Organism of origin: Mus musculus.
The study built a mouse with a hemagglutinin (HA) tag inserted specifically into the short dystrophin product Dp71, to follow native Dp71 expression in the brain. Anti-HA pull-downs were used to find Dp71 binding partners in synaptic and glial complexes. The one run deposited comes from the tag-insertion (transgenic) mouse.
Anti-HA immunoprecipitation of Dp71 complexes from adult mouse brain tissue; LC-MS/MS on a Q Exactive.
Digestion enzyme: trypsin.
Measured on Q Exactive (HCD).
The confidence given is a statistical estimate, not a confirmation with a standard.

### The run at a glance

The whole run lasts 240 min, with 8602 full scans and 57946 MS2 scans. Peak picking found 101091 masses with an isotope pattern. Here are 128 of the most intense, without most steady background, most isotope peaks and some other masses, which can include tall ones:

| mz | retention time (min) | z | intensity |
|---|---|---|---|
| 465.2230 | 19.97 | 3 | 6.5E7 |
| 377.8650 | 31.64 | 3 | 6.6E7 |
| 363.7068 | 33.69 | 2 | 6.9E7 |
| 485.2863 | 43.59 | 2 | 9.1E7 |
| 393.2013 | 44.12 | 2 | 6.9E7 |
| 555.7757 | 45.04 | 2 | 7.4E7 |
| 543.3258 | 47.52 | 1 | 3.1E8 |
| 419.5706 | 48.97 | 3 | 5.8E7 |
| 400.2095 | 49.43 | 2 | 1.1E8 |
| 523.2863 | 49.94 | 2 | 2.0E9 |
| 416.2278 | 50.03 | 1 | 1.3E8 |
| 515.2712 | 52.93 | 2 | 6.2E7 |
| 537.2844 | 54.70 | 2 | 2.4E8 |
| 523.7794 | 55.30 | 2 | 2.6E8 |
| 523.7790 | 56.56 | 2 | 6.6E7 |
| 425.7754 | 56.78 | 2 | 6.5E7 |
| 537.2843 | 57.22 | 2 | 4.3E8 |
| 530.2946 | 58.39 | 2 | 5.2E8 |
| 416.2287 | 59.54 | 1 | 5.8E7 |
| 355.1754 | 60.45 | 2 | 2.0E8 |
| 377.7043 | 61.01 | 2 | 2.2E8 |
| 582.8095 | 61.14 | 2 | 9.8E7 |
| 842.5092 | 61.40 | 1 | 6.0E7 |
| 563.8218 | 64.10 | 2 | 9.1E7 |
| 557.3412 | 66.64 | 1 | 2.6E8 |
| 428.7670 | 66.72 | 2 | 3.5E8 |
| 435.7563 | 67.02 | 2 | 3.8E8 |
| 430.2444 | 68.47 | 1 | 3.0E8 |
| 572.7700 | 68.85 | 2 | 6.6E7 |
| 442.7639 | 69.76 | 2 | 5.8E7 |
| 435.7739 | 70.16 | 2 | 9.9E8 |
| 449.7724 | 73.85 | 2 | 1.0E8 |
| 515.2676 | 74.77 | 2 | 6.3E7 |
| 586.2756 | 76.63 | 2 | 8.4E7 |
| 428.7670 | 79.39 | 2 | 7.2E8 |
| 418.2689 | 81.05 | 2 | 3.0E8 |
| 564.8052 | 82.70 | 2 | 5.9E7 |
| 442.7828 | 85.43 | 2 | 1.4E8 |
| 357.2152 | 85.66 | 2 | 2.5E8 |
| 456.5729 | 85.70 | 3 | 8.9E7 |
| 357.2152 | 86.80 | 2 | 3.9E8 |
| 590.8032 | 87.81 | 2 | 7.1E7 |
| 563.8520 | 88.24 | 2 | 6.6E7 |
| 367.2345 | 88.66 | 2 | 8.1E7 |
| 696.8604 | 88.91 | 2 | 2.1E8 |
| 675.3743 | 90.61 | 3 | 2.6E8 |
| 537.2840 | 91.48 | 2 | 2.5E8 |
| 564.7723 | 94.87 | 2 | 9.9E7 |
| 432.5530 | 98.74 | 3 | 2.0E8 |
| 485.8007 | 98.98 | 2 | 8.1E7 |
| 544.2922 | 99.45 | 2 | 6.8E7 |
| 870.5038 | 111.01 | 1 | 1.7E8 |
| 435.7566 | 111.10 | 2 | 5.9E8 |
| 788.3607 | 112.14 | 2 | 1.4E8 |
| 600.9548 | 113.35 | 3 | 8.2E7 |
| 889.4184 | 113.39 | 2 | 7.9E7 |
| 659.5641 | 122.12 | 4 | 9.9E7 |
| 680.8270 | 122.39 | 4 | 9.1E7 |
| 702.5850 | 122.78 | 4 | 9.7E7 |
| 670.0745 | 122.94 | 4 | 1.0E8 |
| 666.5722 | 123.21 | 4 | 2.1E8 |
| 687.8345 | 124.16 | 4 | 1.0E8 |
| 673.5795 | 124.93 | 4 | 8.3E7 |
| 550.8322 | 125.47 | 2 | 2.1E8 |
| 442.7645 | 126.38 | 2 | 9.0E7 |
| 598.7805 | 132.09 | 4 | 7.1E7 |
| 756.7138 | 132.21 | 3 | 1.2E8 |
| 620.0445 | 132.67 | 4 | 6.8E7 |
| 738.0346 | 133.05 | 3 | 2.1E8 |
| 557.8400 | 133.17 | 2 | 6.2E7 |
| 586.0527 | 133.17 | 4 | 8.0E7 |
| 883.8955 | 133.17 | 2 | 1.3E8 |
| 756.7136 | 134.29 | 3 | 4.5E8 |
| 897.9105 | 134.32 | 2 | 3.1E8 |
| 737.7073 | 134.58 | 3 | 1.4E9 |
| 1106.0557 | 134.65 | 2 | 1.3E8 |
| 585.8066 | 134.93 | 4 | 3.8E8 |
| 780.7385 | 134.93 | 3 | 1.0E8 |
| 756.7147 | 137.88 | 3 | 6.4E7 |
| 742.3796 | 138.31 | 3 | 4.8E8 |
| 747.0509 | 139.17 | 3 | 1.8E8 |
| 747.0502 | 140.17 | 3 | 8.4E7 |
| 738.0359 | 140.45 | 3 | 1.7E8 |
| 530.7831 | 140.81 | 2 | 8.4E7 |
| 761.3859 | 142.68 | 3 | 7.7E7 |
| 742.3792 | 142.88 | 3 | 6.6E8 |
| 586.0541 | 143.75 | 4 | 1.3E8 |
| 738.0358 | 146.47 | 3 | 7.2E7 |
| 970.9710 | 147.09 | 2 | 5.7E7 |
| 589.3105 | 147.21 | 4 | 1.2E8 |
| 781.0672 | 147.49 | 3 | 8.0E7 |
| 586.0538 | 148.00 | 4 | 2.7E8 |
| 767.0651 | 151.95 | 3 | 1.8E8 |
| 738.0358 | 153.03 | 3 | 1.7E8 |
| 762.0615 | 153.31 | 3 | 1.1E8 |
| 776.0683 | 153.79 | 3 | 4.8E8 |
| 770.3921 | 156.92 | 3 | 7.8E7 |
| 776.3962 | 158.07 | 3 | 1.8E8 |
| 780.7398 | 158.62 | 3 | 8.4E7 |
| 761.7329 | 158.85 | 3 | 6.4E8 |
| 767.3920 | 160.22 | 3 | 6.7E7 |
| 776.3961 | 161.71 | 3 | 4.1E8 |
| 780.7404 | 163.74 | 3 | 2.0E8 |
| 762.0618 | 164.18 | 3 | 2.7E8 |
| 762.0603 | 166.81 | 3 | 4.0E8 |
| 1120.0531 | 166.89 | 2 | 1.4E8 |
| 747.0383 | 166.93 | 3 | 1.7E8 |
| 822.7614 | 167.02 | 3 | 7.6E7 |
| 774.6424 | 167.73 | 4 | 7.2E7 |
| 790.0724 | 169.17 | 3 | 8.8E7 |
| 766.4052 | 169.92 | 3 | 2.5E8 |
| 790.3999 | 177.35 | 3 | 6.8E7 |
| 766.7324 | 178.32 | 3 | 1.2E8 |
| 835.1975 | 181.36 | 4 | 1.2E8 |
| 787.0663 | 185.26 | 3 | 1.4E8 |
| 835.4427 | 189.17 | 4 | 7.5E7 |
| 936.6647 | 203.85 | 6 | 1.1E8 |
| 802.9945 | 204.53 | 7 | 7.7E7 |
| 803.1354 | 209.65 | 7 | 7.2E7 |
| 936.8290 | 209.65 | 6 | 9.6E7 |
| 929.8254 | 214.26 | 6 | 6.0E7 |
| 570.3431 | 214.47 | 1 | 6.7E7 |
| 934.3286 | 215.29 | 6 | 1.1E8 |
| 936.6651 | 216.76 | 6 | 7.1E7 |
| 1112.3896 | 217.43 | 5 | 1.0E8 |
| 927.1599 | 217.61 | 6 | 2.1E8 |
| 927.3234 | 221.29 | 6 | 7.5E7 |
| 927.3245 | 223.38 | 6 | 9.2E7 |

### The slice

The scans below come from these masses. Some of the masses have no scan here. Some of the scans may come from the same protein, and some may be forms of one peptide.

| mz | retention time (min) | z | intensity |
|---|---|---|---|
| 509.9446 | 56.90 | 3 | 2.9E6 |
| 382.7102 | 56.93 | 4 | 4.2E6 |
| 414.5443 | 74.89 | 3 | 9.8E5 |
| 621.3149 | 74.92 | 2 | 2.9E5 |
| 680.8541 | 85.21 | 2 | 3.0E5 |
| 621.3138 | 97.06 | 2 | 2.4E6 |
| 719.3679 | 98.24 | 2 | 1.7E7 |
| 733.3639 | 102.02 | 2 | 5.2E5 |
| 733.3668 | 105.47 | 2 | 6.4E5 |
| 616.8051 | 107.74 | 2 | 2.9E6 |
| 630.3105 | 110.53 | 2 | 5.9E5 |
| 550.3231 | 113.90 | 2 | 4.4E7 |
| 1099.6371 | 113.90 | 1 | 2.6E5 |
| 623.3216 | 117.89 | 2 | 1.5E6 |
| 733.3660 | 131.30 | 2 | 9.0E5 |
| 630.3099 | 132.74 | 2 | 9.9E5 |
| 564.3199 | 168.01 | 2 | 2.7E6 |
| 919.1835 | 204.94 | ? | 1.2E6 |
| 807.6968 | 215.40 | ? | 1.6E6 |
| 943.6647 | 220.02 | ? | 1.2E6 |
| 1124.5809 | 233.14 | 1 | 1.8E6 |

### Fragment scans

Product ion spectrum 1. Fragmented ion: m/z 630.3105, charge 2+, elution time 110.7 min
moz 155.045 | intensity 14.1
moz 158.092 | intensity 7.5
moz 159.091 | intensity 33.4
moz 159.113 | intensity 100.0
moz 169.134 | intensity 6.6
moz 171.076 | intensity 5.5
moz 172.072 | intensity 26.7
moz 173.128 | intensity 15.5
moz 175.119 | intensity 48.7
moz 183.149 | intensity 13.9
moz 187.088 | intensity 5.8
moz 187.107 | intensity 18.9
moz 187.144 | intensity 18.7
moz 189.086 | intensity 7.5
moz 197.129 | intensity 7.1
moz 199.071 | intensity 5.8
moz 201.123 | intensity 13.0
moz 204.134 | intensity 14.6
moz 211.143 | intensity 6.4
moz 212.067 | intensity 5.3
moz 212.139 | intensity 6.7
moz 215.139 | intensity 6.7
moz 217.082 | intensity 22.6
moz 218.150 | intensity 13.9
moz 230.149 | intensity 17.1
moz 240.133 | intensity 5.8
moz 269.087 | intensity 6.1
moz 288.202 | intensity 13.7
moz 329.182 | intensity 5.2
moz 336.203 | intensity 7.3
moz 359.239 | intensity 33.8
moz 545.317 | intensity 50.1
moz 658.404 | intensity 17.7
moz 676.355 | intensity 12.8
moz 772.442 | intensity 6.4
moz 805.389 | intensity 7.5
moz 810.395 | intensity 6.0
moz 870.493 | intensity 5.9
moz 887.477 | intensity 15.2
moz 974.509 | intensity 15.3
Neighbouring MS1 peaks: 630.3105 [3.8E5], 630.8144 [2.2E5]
Fragment ions: 175.119 y1, 288.202 y2, 359.239 y3, 545.317 y4, 658.404 y5, 772.442 y6, 887.477 y7, 974.509 y8, 172.072 b2, 158.092 y1-NH3, 155.045 b2-NH3, 269.087 b3-NH3, 159.091 immonium W
Plausible peptides: {"GNNSS(+27.99)NIWALR": 0.90}
Protein: Beta-adducin (Add2, Q9QYB8)

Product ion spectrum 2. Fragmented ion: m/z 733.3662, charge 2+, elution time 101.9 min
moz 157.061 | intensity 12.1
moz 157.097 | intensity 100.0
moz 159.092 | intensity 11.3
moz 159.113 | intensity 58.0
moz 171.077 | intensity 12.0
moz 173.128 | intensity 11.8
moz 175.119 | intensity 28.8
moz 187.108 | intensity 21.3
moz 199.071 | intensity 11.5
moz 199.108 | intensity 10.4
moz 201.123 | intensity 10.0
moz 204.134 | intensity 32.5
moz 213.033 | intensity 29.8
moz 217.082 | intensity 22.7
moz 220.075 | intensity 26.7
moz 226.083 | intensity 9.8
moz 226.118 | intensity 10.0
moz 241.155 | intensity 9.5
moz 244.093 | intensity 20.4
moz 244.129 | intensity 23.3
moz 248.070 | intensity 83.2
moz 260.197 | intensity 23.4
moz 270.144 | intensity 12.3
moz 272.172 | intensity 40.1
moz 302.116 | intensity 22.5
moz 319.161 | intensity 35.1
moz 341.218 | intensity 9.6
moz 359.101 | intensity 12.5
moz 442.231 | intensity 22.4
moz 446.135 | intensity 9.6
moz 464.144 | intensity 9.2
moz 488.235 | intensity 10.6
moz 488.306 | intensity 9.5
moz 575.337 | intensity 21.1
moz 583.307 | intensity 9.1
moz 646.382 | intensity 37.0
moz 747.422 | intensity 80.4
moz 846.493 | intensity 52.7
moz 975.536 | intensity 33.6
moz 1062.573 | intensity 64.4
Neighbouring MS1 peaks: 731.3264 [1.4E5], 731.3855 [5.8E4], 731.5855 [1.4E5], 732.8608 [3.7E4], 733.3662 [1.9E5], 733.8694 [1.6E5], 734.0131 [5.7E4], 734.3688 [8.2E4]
Fragment ions: 260.197 y2, 488.306 y4, 575.337 y5, 646.382 y6, 747.422 y7, 846.493 y8, 975.536 y9, 1062.573 y10, 157.097 b2, 244.129 b3, 226.118 b3-H2O, 159.113 int VS-CO, 173.128 int VT-CO, 187.108 int VS, 199.071 int SE-H2O, 201.123 int VT, 217.082 int SE, 220.075 int SC(+57.02)-CO, 248.070 int SC(+57.02), 464.144 int SC(+57.02)SE
Plausible peptides: {"GVSC(+57.02)SEVTASS(+27.99)LIK": 0.80, "GVSC(+57.02)SEVTAS(+27.99)SLIK": 0.10}
Localization is not certain.
Protein: Beta-adducin (Add2, Q9QYB8)

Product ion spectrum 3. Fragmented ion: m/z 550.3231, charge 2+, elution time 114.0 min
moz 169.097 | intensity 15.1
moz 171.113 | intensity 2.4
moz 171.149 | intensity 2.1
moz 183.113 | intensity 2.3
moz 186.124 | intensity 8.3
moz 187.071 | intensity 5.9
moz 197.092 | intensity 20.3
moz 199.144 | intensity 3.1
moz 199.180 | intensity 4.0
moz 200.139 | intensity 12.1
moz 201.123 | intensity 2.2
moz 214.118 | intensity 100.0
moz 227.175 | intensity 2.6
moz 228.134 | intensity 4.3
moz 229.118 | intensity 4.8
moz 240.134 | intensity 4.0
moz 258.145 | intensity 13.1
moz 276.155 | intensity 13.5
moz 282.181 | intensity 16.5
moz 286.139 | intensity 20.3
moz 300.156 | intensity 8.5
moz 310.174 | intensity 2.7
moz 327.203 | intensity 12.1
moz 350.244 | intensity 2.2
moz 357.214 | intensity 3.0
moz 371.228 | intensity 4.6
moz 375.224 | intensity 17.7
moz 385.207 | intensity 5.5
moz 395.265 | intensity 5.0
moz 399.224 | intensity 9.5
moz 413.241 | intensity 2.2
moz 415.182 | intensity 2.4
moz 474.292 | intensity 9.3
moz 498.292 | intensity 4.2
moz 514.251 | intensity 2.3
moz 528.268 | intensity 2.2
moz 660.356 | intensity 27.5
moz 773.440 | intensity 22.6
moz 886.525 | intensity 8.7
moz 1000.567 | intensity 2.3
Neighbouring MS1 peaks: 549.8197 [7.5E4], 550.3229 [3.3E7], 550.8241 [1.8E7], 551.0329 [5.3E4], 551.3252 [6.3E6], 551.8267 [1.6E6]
Fragment ions: 276.155 y2, 375.224 y3, 474.292 y4, 660.356 y6, 773.440 y7, 886.525 y8, 1000.567 y9, 214.118 b2, 327.203 b3, 258.145 y2-H2O, 357.214 y3-H2O, 197.092 b2-NH3, 310.174 b3-NH3, 186.124 a2, 171.113 int LG, 171.149 int VV-CO, 187.071 int GE, 199.144 int VV, 199.180 int IL-CO, 200.139 int NI-CO, 201.123 int EV-CO, 227.175 int IL, 228.134 int NI, 229.118 int EV, 286.139 int GEV, 300.156 int LGE, 385.207 int GEVV, 399.224 int LGEV, 413.241 int ILGE
Plausible peptides: {"VNILGEVVEK": 0.99}
Protein: Beta-adducin (Add2, Q9QYB8)

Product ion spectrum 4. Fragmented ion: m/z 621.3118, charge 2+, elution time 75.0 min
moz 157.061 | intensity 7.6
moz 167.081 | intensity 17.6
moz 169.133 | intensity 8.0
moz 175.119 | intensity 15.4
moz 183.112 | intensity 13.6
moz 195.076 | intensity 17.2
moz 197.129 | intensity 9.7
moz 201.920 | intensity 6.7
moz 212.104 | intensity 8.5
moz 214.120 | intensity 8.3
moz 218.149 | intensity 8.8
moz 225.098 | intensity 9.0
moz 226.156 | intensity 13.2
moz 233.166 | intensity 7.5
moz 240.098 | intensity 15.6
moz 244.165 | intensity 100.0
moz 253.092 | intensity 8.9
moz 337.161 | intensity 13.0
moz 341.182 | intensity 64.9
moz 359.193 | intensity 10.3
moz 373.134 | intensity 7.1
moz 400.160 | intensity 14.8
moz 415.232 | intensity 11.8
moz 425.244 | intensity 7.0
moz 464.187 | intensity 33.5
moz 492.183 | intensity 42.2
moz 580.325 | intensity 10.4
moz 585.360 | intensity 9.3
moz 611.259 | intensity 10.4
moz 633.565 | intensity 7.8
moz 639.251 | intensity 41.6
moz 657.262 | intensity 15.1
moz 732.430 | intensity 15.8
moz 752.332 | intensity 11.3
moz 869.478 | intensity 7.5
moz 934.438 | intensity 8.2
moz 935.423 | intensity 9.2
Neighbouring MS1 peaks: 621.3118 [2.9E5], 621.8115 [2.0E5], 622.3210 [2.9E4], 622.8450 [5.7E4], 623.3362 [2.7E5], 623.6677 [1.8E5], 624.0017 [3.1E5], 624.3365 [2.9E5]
Fragment ions: 244.165 y2, 359.193 y3, 585.360 y5, 732.430 y6, 869.478 y7, 373.134 b3, 657.262 b5, 226.156 y2-H2O, 341.182 y3-H2O, 240.098 b2-H2O, 492.183 b4-H2O, 639.251 b5-H2O, 752.332 b6-H2O, 225.098 int DH-CO, 253.092 int DH, 400.160 int DHF
Plausible peptides: {"EQDHFLIS(+27.99)PK": 0.90}
Protein: Beta-adducin (Add2, Q9QYB8)

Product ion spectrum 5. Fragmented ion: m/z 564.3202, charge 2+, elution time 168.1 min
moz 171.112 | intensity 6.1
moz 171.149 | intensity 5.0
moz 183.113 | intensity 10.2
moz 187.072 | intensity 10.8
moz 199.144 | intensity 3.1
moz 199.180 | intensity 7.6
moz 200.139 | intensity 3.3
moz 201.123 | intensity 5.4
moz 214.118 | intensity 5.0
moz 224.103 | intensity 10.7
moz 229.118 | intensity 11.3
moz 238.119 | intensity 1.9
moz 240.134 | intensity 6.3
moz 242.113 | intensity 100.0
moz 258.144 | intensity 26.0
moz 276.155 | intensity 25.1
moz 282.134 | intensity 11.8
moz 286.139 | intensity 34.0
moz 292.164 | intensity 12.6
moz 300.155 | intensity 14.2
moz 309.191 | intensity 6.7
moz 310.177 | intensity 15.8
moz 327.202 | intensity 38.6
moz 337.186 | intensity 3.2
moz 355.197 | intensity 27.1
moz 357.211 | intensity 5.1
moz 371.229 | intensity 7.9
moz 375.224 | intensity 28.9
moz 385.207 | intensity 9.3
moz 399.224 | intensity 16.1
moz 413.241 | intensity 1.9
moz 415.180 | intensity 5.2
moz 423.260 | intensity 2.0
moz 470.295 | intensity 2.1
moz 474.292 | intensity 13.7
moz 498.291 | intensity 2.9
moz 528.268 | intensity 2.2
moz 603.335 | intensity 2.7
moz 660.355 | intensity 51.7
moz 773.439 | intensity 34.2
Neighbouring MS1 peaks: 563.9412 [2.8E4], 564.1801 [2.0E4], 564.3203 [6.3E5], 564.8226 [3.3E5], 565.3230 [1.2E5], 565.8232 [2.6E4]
Compared with scan 3, this peptide measures about 27.99 Da heavier. Shared peaks include scan 3's y2, y3, y4, y6 and y7. Shifted by that mass: scan 3's b2 to 242.113, b3 to 355.197.
Fragment ions: 276.155 y2, 375.224 y3, 474.292 y4, 603.335 y5, 660.355 y6, 773.439 y7, 242.113 b2, 355.197 b3, 258.144 y2-H2O, 357.211 y3-H2O, 224.103 b2-H2O, 337.186 b3-H2O, 214.118 a2, 327.202 a3, 171.112 int LG, 171.149 int VV-CO, 187.072 int GE, 199.144 int VV, 201.123 int EV-CO, 229.118 int EV, 286.139 int GEV, 300.155 int LGE, 385.207 int GEVV, 399.224 int LGEV, 413.241 int ILGE
Plausible peptides: {"(+27.99)-VNILGEVVEK": 0.85}
Protein: Beta-adducin (Add2, Q9QYB8)

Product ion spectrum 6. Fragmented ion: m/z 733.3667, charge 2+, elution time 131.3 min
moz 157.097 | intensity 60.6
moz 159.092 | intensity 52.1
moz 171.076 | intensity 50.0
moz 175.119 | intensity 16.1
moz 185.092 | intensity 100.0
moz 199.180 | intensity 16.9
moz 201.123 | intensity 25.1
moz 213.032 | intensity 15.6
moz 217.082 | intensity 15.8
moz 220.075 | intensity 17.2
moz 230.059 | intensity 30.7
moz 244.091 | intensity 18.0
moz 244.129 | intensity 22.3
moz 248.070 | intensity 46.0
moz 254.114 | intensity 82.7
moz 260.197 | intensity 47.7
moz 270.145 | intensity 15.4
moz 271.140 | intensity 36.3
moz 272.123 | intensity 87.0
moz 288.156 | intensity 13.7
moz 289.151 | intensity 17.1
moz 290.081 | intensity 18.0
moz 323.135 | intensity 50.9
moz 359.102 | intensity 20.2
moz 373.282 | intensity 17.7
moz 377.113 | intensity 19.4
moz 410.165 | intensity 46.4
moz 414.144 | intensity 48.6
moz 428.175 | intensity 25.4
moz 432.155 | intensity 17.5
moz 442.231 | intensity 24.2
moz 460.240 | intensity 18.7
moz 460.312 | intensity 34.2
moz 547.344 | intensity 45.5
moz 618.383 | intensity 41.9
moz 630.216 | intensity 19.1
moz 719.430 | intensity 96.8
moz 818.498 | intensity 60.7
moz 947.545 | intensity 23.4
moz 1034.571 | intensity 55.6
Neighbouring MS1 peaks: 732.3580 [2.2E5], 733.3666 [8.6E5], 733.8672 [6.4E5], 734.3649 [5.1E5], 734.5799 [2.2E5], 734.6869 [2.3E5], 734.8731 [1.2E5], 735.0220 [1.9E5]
Fragment ions: 260.197 y2, 373.282 y3, 460.312 y4, 547.344 y5, 618.383 y6, 719.430 y7, 818.498 y8, 947.545 y9, 1034.571 y10, 185.092 b2, 272.123 b3, 432.155 b4, 254.114 b3-H2O, 414.144 b4-H2O, 630.216 b6-H2O, 157.097 a2, 244.129 a3, 201.123 int VT, 217.082 int SE, 220.075 int SC(+57.02)-CO, 230.059 int SC(+57.02)-H2O, 248.070 int SC(+57.02), 270.145 int SSL-H2O, 288.156 int SSL, 359.102 int C(+57.02)SE-H2O, 377.113 int C(+57.02)SE
Plausible peptides: {"(+27.99)-GVSC(+57.02)SEVTASSLIK": 0.85}
Protein: Beta-adducin (Add2, Q9QYB8)

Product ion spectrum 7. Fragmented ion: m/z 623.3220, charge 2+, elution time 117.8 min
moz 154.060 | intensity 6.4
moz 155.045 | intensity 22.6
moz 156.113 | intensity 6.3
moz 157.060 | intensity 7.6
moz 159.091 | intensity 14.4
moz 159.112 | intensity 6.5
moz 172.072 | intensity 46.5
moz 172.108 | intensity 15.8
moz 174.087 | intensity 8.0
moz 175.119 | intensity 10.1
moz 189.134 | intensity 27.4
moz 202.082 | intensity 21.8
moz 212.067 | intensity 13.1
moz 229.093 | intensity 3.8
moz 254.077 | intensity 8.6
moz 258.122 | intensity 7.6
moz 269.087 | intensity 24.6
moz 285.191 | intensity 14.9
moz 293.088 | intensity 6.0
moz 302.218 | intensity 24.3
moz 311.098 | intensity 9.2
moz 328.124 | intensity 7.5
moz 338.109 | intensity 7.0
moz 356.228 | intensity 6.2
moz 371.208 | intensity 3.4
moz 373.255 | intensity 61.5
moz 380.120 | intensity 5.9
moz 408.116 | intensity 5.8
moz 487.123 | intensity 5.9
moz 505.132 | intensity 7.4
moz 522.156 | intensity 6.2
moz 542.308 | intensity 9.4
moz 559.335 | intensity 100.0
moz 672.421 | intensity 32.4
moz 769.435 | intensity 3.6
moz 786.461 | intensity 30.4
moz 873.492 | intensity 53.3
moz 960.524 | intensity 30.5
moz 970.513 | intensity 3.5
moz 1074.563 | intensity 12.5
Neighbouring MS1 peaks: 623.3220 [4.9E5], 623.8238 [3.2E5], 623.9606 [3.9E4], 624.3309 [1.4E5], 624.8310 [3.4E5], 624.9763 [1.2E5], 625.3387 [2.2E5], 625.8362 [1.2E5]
Relative to scan 1, this peptide measures about 13.98 Da lighter. The peaks in common include that scan's b2. Shifted by that mass: scan 1's y7 to 873.492, y8 to 960.524.
Fragment ions: 189.134 y1, 302.218 y2, 373.255 y3, 559.335 y4, 672.421 y5, 786.461 y6, 873.492 y7, 960.524 y8, 1074.563 y9, 172.072 b2, 172.108 y1-NH3, 285.191 y2-NH3, 356.228 y3-NH3, 542.308 y4-NH3, 769.435 y6-NH3, 154.060 b2-H2O, 155.045 b2-NH3, 269.087 b3-NH3, 258.122 a3, 174.087 int NS-CO, 202.082 int NS, 229.093 int NN, 371.208 int IWA, 159.091 immonium W
Plausible peptides: {"GNNSSNIWALR(+14.02)": 0.90}
Protein: Beta-adducin (Add2, Q9QYB8)

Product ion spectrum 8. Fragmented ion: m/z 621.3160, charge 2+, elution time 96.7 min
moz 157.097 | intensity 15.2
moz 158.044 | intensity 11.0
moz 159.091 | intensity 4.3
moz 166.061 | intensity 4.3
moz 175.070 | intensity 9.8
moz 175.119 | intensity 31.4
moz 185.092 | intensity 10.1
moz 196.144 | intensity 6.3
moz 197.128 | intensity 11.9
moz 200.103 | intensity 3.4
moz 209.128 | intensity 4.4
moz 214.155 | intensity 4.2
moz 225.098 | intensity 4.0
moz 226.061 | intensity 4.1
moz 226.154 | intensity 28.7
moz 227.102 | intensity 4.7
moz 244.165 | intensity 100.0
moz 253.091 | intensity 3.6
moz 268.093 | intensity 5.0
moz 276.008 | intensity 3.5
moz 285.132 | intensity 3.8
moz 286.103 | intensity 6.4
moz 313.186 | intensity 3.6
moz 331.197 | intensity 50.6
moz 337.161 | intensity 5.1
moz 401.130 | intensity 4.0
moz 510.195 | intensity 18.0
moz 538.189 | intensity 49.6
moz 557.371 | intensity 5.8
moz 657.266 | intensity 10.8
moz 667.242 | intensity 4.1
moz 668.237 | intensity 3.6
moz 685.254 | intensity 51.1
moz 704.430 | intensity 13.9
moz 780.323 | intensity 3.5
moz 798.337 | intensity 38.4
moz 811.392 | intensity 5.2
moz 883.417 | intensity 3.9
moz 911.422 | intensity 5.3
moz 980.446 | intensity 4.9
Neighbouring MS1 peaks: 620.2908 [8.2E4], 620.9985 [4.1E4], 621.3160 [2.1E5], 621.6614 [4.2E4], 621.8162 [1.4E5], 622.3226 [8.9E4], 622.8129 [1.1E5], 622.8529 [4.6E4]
Fragment ions: 244.165 y2, 331.197 y3, 704.430 y6, 158.044 b1, 286.103 b2, 401.130 b3, 538.189 b4, 685.254 b5, 798.337 b6, 911.422 b7, 226.154 y2-H2O, 313.186 y3-H2O, 268.093 b2-H2O, 667.242 b5-H2O, 780.323 b6-H2O, 980.446 b8-H2O, 510.195 a4, 157.097 int SP-CO, 185.092 int SP, 225.098 int DH-CO, 253.091 int DH, 285.132 int HF
Plausible peptides: {"(+27.99)-EQDHFLISPK": 0.90}
Protein: Beta-adducin (Add2, Q9QYB8)

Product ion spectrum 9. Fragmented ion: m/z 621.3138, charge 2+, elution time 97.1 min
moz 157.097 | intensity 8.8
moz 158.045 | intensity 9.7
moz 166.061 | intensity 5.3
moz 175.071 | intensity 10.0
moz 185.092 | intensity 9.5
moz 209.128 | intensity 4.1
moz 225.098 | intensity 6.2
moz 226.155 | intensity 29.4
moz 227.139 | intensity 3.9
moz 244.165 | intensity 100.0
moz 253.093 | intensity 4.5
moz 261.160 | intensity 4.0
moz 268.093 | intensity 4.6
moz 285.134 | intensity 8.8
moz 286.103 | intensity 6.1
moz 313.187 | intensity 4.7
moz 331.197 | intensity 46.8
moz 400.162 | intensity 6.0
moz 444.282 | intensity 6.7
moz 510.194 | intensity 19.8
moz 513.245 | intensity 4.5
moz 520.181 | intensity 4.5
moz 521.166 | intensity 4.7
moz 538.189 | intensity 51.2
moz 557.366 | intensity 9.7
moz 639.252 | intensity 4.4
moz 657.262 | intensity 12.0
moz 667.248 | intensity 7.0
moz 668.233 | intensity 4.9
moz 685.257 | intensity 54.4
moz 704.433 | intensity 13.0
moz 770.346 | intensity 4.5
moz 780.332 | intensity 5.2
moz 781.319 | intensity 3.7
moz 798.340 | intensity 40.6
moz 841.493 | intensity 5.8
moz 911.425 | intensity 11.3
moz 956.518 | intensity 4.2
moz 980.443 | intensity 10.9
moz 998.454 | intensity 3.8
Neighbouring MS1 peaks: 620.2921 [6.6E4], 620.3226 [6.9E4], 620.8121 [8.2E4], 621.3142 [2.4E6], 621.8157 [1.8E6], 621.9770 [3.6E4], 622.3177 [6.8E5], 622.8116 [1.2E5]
The same precursor as scan 8 and at about the same time. Recurring here: scan 8's b2, b4, b5, b6, b7, y2, y3 and y6.
Fragment ions: 244.165 y2, 331.197 y3, 444.282 y4, 557.366 y5, 704.433 y6, 841.493 y7, 956.518 y8, 158.045 b1, 286.103 b2, 538.189 b4, 685.257 b5, 798.340 b6, 911.425 b7, 998.454 b8, 226.155 y2-H2O, 227.139 y2-NH3, 313.187 y3-H2O, 268.093 b2-H2O, 520.181 b4-H2O, 521.166 b4-NH3, 667.248 b5-H2O, 668.233 b5-NH3, 780.332 b6-H2O, 781.319 b6-NH3, 980.443 b8-H2O, 510.194 a4, 657.262 a5, 770.346 a6, 157.097 int SP-CO, 185.092 int SP, 225.098 int DH-CO, 253.093 int DH, 261.160 int FL, 285.134 int HF, 400.162 int DHF, 513.245 int DHFL
Plausible peptides: {"(+27.99)-EQDHFLISPK": 0.90}
Protein: Beta-adducin (Add2, Q9QYB8)

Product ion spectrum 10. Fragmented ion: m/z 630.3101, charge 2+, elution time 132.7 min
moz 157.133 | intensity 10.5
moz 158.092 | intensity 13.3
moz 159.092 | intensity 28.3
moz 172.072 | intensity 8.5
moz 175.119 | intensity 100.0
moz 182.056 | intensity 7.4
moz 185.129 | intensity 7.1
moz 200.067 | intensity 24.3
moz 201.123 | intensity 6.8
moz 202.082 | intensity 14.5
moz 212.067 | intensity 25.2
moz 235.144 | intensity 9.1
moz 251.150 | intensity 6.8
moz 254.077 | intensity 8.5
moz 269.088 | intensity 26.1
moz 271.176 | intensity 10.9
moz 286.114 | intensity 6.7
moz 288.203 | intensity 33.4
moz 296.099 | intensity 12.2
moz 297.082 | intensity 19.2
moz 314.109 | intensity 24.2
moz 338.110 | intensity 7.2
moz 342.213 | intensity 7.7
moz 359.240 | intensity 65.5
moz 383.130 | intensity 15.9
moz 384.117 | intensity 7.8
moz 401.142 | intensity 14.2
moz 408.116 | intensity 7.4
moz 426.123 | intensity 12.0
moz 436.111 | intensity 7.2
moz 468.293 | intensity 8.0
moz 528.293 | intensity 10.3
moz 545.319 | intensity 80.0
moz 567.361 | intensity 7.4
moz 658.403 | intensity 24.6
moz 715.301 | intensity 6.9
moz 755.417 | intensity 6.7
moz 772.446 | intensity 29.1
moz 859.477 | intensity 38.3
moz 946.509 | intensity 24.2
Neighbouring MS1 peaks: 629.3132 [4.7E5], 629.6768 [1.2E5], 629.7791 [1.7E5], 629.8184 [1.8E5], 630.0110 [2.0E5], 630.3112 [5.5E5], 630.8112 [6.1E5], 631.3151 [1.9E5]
Same precursor as scan 1, but 22 min later. A modification may sit on another residue here, which would move the fragments between the two sites. The peaks in common include scan 1's y1, y2, y3, y4, y5 and y6.
Fragment ions: 175.119 y1, 288.203 y2, 359.240 y3, 545.319 y4, 658.403 y5, 772.446 y6, 859.477 y7, 946.509 y8, 200.067 b2, 314.109 b3, 401.142 b4, 715.301 b7, 158.092 y1-NH3, 271.176 y2-NH3, 342.213 y3-NH3, 528.293 y4-NH3, 755.417 y6-NH3, 182.056 b2-H2O, 296.099 b3-H2O, 297.082 b3-NH3, 383.130 b4-H2O, 384.117 b4-NH3, 172.072 a2, 286.114 a3, 157.133 int AL-CO, 185.129 int AL, 202.082 int NS, 159.092 immonium W
Plausible peptides: {"(+27.99)-GNNSSNIWALR": 0.90}
Protein: Beta-adducin (Add2, Q9QYB8)

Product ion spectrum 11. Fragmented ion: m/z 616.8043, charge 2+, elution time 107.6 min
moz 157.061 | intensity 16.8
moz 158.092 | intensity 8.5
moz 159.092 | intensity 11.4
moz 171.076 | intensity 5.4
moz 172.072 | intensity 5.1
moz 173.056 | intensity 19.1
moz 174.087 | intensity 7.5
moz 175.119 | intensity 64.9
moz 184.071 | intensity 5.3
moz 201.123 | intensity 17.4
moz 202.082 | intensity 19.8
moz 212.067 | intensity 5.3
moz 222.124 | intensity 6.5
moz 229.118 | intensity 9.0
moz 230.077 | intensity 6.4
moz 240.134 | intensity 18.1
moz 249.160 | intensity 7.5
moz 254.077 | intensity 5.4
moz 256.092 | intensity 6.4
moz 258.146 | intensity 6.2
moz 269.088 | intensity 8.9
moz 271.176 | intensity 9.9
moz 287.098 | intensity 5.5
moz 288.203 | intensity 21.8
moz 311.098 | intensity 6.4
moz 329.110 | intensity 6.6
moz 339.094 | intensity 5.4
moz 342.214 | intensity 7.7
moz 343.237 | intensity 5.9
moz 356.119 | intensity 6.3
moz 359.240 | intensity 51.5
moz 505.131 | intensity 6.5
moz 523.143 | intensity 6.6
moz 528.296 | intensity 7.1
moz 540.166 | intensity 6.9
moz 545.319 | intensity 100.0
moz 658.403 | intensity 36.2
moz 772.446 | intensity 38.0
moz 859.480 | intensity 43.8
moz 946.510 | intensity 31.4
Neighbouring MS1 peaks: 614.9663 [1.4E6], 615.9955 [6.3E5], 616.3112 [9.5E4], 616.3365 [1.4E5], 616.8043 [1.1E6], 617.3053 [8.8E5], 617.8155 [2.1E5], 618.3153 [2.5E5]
Compared with scan 10, the neutral mass is about 27.01 Da lighter. Shared peaks include scan 10's y1, y2, y3, y4, y5, y6, y7 and y8. Shifted by that mass: scan 10's b2 to 173.056, b3 to 287.098.
Fragment ions: 175.119 y1, 288.203 y2, 359.240 y3, 545.319 y4, 658.403 y5, 772.446 y6, 859.480 y7, 946.510 y8, 173.056 b2, 287.098 b3, 158.092 y1-NH3, 271.176 y2-NH3, 342.214 y3-NH3, 528.296 y4-NH3, 269.088 b3-H2O, 356.119 b4-H2O, 174.087 int NS-CO, 184.071 int NS-H2O, 202.082 int NS, 230.077 int N(+0.98)N, 159.092 immonium W
Plausible peptides: {"GN(+0.98)NSSNIWALR": 0.95}
Protein: Beta-adducin (Add2, Q9QYB8)

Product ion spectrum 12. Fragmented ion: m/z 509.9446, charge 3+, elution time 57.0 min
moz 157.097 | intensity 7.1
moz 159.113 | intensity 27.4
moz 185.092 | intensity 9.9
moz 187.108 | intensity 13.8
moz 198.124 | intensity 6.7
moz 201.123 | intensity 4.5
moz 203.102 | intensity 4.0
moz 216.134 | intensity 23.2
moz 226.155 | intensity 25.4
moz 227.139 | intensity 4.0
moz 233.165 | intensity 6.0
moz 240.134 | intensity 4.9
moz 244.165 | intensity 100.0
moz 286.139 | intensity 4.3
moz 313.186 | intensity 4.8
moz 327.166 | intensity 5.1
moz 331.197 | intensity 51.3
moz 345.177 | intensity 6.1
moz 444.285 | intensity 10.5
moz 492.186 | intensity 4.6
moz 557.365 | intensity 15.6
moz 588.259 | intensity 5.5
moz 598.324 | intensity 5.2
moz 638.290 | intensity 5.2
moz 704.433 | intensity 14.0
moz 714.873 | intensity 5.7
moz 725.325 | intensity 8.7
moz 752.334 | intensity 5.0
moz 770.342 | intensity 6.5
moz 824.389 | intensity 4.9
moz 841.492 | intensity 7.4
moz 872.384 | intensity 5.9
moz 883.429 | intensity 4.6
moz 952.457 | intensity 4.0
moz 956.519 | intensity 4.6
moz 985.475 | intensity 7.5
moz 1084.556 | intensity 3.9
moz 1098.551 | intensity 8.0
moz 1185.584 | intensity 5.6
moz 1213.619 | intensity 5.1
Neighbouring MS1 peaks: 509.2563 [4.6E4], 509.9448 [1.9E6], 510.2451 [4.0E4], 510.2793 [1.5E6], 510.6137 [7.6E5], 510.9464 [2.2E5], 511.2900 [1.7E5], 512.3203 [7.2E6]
Relative to scan 8, this peptide measures about 286.19 Da heavier. Shared peaks include scan 8's y2, y3 and y6. Shifted by that mass: scan 8's b4 to 824.389 (b7 here).
Fragment ions: 244.165 y2, 331.197 y3, 444.285 y4, 557.365 y5, 704.433 y6, 841.492 y7, 956.519 y8, 1213.619 y10, 714.873 y12²⁺, 187.108 b2, 824.389 b7, 226.155 y2-H2O, 227.139 y2-NH3, 313.186 y3-H2O, 157.097 y3-H2O²⁺, 159.113 a2, 185.092 int SP, 198.124 int SK-H2O, 201.123 int IS, 216.134 int SK, 327.166 int SKE-H2O, 345.177 int SKE
Plausible peptides: {"VSKEQDHFLISPK": 0.99}
Protein: Beta-adducin (Add2, Q9QYB8)

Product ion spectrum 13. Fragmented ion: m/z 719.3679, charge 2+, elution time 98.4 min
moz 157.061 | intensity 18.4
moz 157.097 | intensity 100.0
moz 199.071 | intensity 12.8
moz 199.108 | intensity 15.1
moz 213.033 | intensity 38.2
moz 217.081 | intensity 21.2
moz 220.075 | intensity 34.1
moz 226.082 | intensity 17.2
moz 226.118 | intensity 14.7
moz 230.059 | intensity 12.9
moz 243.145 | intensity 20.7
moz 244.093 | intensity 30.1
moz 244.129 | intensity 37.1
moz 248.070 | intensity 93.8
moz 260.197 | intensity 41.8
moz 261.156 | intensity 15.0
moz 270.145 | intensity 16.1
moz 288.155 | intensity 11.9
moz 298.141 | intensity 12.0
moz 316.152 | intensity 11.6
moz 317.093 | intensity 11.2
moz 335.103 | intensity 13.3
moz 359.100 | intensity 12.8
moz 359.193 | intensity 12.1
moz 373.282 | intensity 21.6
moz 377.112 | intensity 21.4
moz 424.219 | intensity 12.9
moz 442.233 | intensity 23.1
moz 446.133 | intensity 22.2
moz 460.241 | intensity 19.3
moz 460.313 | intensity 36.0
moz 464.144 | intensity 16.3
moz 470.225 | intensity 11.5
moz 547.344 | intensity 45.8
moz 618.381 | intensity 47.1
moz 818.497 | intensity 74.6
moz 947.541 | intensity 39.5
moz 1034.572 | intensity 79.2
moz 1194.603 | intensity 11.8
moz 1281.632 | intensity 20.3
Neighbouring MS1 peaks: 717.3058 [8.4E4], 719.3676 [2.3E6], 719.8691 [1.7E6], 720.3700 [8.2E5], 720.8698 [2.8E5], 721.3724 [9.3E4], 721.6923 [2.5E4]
Compared with scan 6, this peptide measures about 28.00 Da lighter. Recurring here: that scan's y2, y3, y4, y5, y6, y8, y9 and y10. Moved by the same mass: scan 6's b2 to 157.097, b3 to 244.129.
Fragment ions: 260.197 y2, 373.282 y3, 460.313 y4, 547.344 y5, 618.381 y6, 818.497 y8, 947.541 y9, 1034.572 y10, 1194.603 y11, 1281.632 y12, 157.097 b2, 244.129 b3, 226.118 b3-H2O, 199.071 int SE-H2O, 217.081 int SE, 220.075 int SC(+57.02)-CO, 230.059 int SC(+57.02)-H2O, 248.070 int SC(+57.02), 270.145 int SSL-H2O, 288.155 int SSL, 298.141 int SEV-H2O, 316.152 int SEV, 317.093 int SC(+57.02)S-H2O, 335.103 int SC(+57.02)S, 359.100 int C(+57.02)SE-H2O, 359.193 int VTAS, 377.112 int C(+57.02)SE, 464.144 int SC(+57.02)SE
Plausible peptides: {"GVSC(+57.02)SEVTASSLIK": 0.99}
Protein: Beta-adducin (Add2, Q9QYB8)

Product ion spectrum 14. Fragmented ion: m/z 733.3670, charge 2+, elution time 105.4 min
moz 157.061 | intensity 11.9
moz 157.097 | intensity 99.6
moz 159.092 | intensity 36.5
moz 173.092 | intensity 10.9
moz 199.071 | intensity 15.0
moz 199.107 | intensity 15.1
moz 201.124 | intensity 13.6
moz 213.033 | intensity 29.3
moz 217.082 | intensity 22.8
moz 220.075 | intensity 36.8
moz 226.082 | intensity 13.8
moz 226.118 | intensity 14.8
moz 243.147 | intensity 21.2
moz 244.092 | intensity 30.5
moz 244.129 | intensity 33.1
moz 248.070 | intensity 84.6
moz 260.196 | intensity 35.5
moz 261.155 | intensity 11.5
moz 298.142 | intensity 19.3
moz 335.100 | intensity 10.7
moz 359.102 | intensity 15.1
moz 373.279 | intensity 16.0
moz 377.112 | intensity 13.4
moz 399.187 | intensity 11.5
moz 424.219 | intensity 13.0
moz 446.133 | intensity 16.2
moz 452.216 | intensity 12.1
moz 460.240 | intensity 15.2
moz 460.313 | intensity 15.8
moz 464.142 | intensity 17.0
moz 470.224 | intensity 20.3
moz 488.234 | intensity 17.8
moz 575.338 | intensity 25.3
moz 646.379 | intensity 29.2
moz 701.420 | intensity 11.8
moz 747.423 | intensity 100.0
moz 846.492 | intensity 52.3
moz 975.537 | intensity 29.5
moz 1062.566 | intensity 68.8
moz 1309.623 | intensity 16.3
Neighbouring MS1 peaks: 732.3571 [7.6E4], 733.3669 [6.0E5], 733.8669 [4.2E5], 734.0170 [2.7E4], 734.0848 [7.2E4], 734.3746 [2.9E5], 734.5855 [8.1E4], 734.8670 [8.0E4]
Same precursor as scan 6, but 26 min earlier. A modification may sit on another residue here, which would move the fragments between the two sites. Shared peaks include scan 6's y2, y3 and y4.
Fragment ions: 260.196 y2, 373.279 y3, 460.313 y4, 575.338 y5, 646.379 y6, 747.423 y7, 846.492 y8, 975.537 y9, 1062.566 y10, 1309.623 y12, 157.097 b2, 244.129 b3, 226.118 b3-H2O, 173.092 int TA, 199.071 int SE-H2O, 201.124 int VT, 217.082 int SE, 220.075 int SC(+57.02)-CO, 248.070 int SC(+57.02), 335.100 int SC(+57.02)S, 359.102 int C(+57.02)SE-H2O, 377.112 int C(+57.02)SE, 464.142 int SC(+57.02)SE
Plausible peptides: {"GVSC(+57.02)SEVTAS(+27.99)SLIK": 0.85}
Protein: Beta-adducin (Add2, Q9QYB8)

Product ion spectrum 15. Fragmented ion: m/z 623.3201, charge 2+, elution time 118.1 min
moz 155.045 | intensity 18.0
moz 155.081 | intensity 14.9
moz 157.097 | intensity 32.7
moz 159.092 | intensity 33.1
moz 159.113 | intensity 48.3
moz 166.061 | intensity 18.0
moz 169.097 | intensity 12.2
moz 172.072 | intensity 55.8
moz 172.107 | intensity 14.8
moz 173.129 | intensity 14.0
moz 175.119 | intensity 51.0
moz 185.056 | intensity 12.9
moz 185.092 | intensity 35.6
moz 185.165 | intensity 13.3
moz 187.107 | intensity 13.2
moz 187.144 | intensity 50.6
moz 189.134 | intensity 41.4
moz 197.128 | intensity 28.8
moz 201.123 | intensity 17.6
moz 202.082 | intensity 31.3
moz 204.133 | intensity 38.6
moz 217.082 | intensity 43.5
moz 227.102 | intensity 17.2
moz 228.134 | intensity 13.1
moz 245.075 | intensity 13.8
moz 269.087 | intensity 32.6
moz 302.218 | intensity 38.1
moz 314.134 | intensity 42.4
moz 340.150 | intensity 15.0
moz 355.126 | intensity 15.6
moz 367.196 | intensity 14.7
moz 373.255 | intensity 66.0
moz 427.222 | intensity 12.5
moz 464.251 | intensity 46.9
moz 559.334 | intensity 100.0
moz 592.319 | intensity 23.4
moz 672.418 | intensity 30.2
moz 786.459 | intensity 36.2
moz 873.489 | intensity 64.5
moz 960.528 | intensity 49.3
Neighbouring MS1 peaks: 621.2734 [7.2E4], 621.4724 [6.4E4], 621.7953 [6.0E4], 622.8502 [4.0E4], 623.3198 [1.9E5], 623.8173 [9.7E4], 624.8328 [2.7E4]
Same precursor as scan 7 and at about the same time. Recurring here: scan 7's y1, y2, y3, y4, y5, y6, y7 and y8.
Fragment ions: 189.134 y1, 302.218 y2, 373.255 y3, 559.334 y4, 672.418 y5, 786.459 y6, 873.489 y7, 960.528 y8, 172.072 b2, 172.107 y1-NH3, 155.045 b2-NH3, 269.087 b3-NH3, 202.082 int NS, 228.134 int NI, 159.092 immonium W
Plausible peptides: {"GNNSSNIWALR(+14.02)": 0.90}
Protein: Beta-adducin (Add2, Q9QYB8)

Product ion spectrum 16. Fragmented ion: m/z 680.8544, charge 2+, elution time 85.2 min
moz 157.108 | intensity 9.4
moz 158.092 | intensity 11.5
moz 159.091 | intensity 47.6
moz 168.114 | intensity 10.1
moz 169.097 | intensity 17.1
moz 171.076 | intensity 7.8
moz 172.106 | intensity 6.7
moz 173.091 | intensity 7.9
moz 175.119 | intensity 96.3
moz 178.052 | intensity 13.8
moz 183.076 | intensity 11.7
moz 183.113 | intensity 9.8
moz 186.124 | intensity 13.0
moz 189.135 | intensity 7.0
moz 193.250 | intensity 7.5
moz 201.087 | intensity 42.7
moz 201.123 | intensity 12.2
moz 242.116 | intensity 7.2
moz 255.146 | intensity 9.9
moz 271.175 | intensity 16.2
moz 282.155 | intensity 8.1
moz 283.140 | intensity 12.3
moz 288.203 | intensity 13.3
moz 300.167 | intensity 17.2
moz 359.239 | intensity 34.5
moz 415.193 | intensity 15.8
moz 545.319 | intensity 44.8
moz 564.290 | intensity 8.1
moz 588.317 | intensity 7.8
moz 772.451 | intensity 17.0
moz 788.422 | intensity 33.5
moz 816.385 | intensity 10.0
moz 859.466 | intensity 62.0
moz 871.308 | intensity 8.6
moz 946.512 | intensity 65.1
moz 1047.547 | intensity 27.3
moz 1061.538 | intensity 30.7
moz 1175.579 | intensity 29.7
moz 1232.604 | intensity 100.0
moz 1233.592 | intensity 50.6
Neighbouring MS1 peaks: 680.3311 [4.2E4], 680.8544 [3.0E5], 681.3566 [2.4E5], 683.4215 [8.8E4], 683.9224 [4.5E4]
Compared with scan 11, the neutral mass is about 128.10 Da heavier. The peaks in common include that scan's y1, y2, y3, y4, y6 and y8. Shifted by that mass: that scan's b3 to 415.193 (b4 here).
Fragment ions: 175.119 y1, 288.203 y2, 359.239 y3, 545.319 y4, 772.451 y6, 946.512 y8, 1061.538 y9, 1175.579 y10, 1232.604 y11, 186.124 b2, 300.167 b3, 415.193 b4, 816.385 b8, 157.108 y1-H2O, 158.092 y1-NH3, 271.175 y2-NH3, 168.114 b2-H2O, 169.097 b2-NH3, 282.155 b3-H2O, 283.140 b3-NH3, 159.091 immonium W
Plausible peptides: {"KGNN(+0.98)SSNIWALR": 0.99}
Protein: Beta-adducin (Add2, Q9QYB8)

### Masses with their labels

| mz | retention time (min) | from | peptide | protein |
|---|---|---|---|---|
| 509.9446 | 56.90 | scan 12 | VSKEQDHFLISPK | Add2 |
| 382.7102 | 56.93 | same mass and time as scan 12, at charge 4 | VSKEQDHFLISPK | Add2 |
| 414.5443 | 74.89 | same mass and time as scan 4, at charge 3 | EQDHFLIS(+27.99)PK | Add2 |
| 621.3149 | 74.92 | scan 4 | EQDHFLIS(+27.99)PK | Add2 |
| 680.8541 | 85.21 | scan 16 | KGNN(+0.98)SSNIWALR | Add2 |
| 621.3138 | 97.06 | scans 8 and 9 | (+27.99)-EQDHFLISPK | Add2 |
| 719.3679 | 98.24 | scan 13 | GVSC(+57.02)SEVTASSLIK | Add2 |
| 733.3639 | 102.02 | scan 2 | GVSC(+57.02)SEVTASS(+27.99)LIK (site uncertain) | Add2 |
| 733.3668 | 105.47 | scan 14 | GVSC(+57.02)SEVTAS(+27.99)SLIK | Add2 |
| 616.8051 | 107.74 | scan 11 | GN(+0.98)NSSNIWALR | Add2 |
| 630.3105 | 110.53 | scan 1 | GNNSS(+27.99)NIWALR | Add2 |
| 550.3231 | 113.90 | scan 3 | VNILGEVVEK | Add2 |
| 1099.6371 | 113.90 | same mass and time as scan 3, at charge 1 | VNILGEVVEK | Add2 |
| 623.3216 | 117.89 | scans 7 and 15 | GNNSSNIWALR(+14.02) | Add2 |
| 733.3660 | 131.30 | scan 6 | (+27.99)-GVSC(+57.02)SEVTASSLIK | Add2 |
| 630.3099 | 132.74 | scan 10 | (+27.99)-GNNSSNIWALR | Add2 |
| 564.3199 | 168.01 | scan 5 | (+27.99)-VNILGEVVEK | Add2 |
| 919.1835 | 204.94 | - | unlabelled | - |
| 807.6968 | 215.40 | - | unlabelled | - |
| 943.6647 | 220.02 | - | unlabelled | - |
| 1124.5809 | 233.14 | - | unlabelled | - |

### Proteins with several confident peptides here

- Scans 1, 2, 3, 4, 5, 6, 7, 8, 9, 10, 11, 12, 13, 14, 15 and 16: 6 peptides of Beta-adducin (Add2, Q9QYB8). These scans cover residues 77-88 and 161-197 of its 725 residues.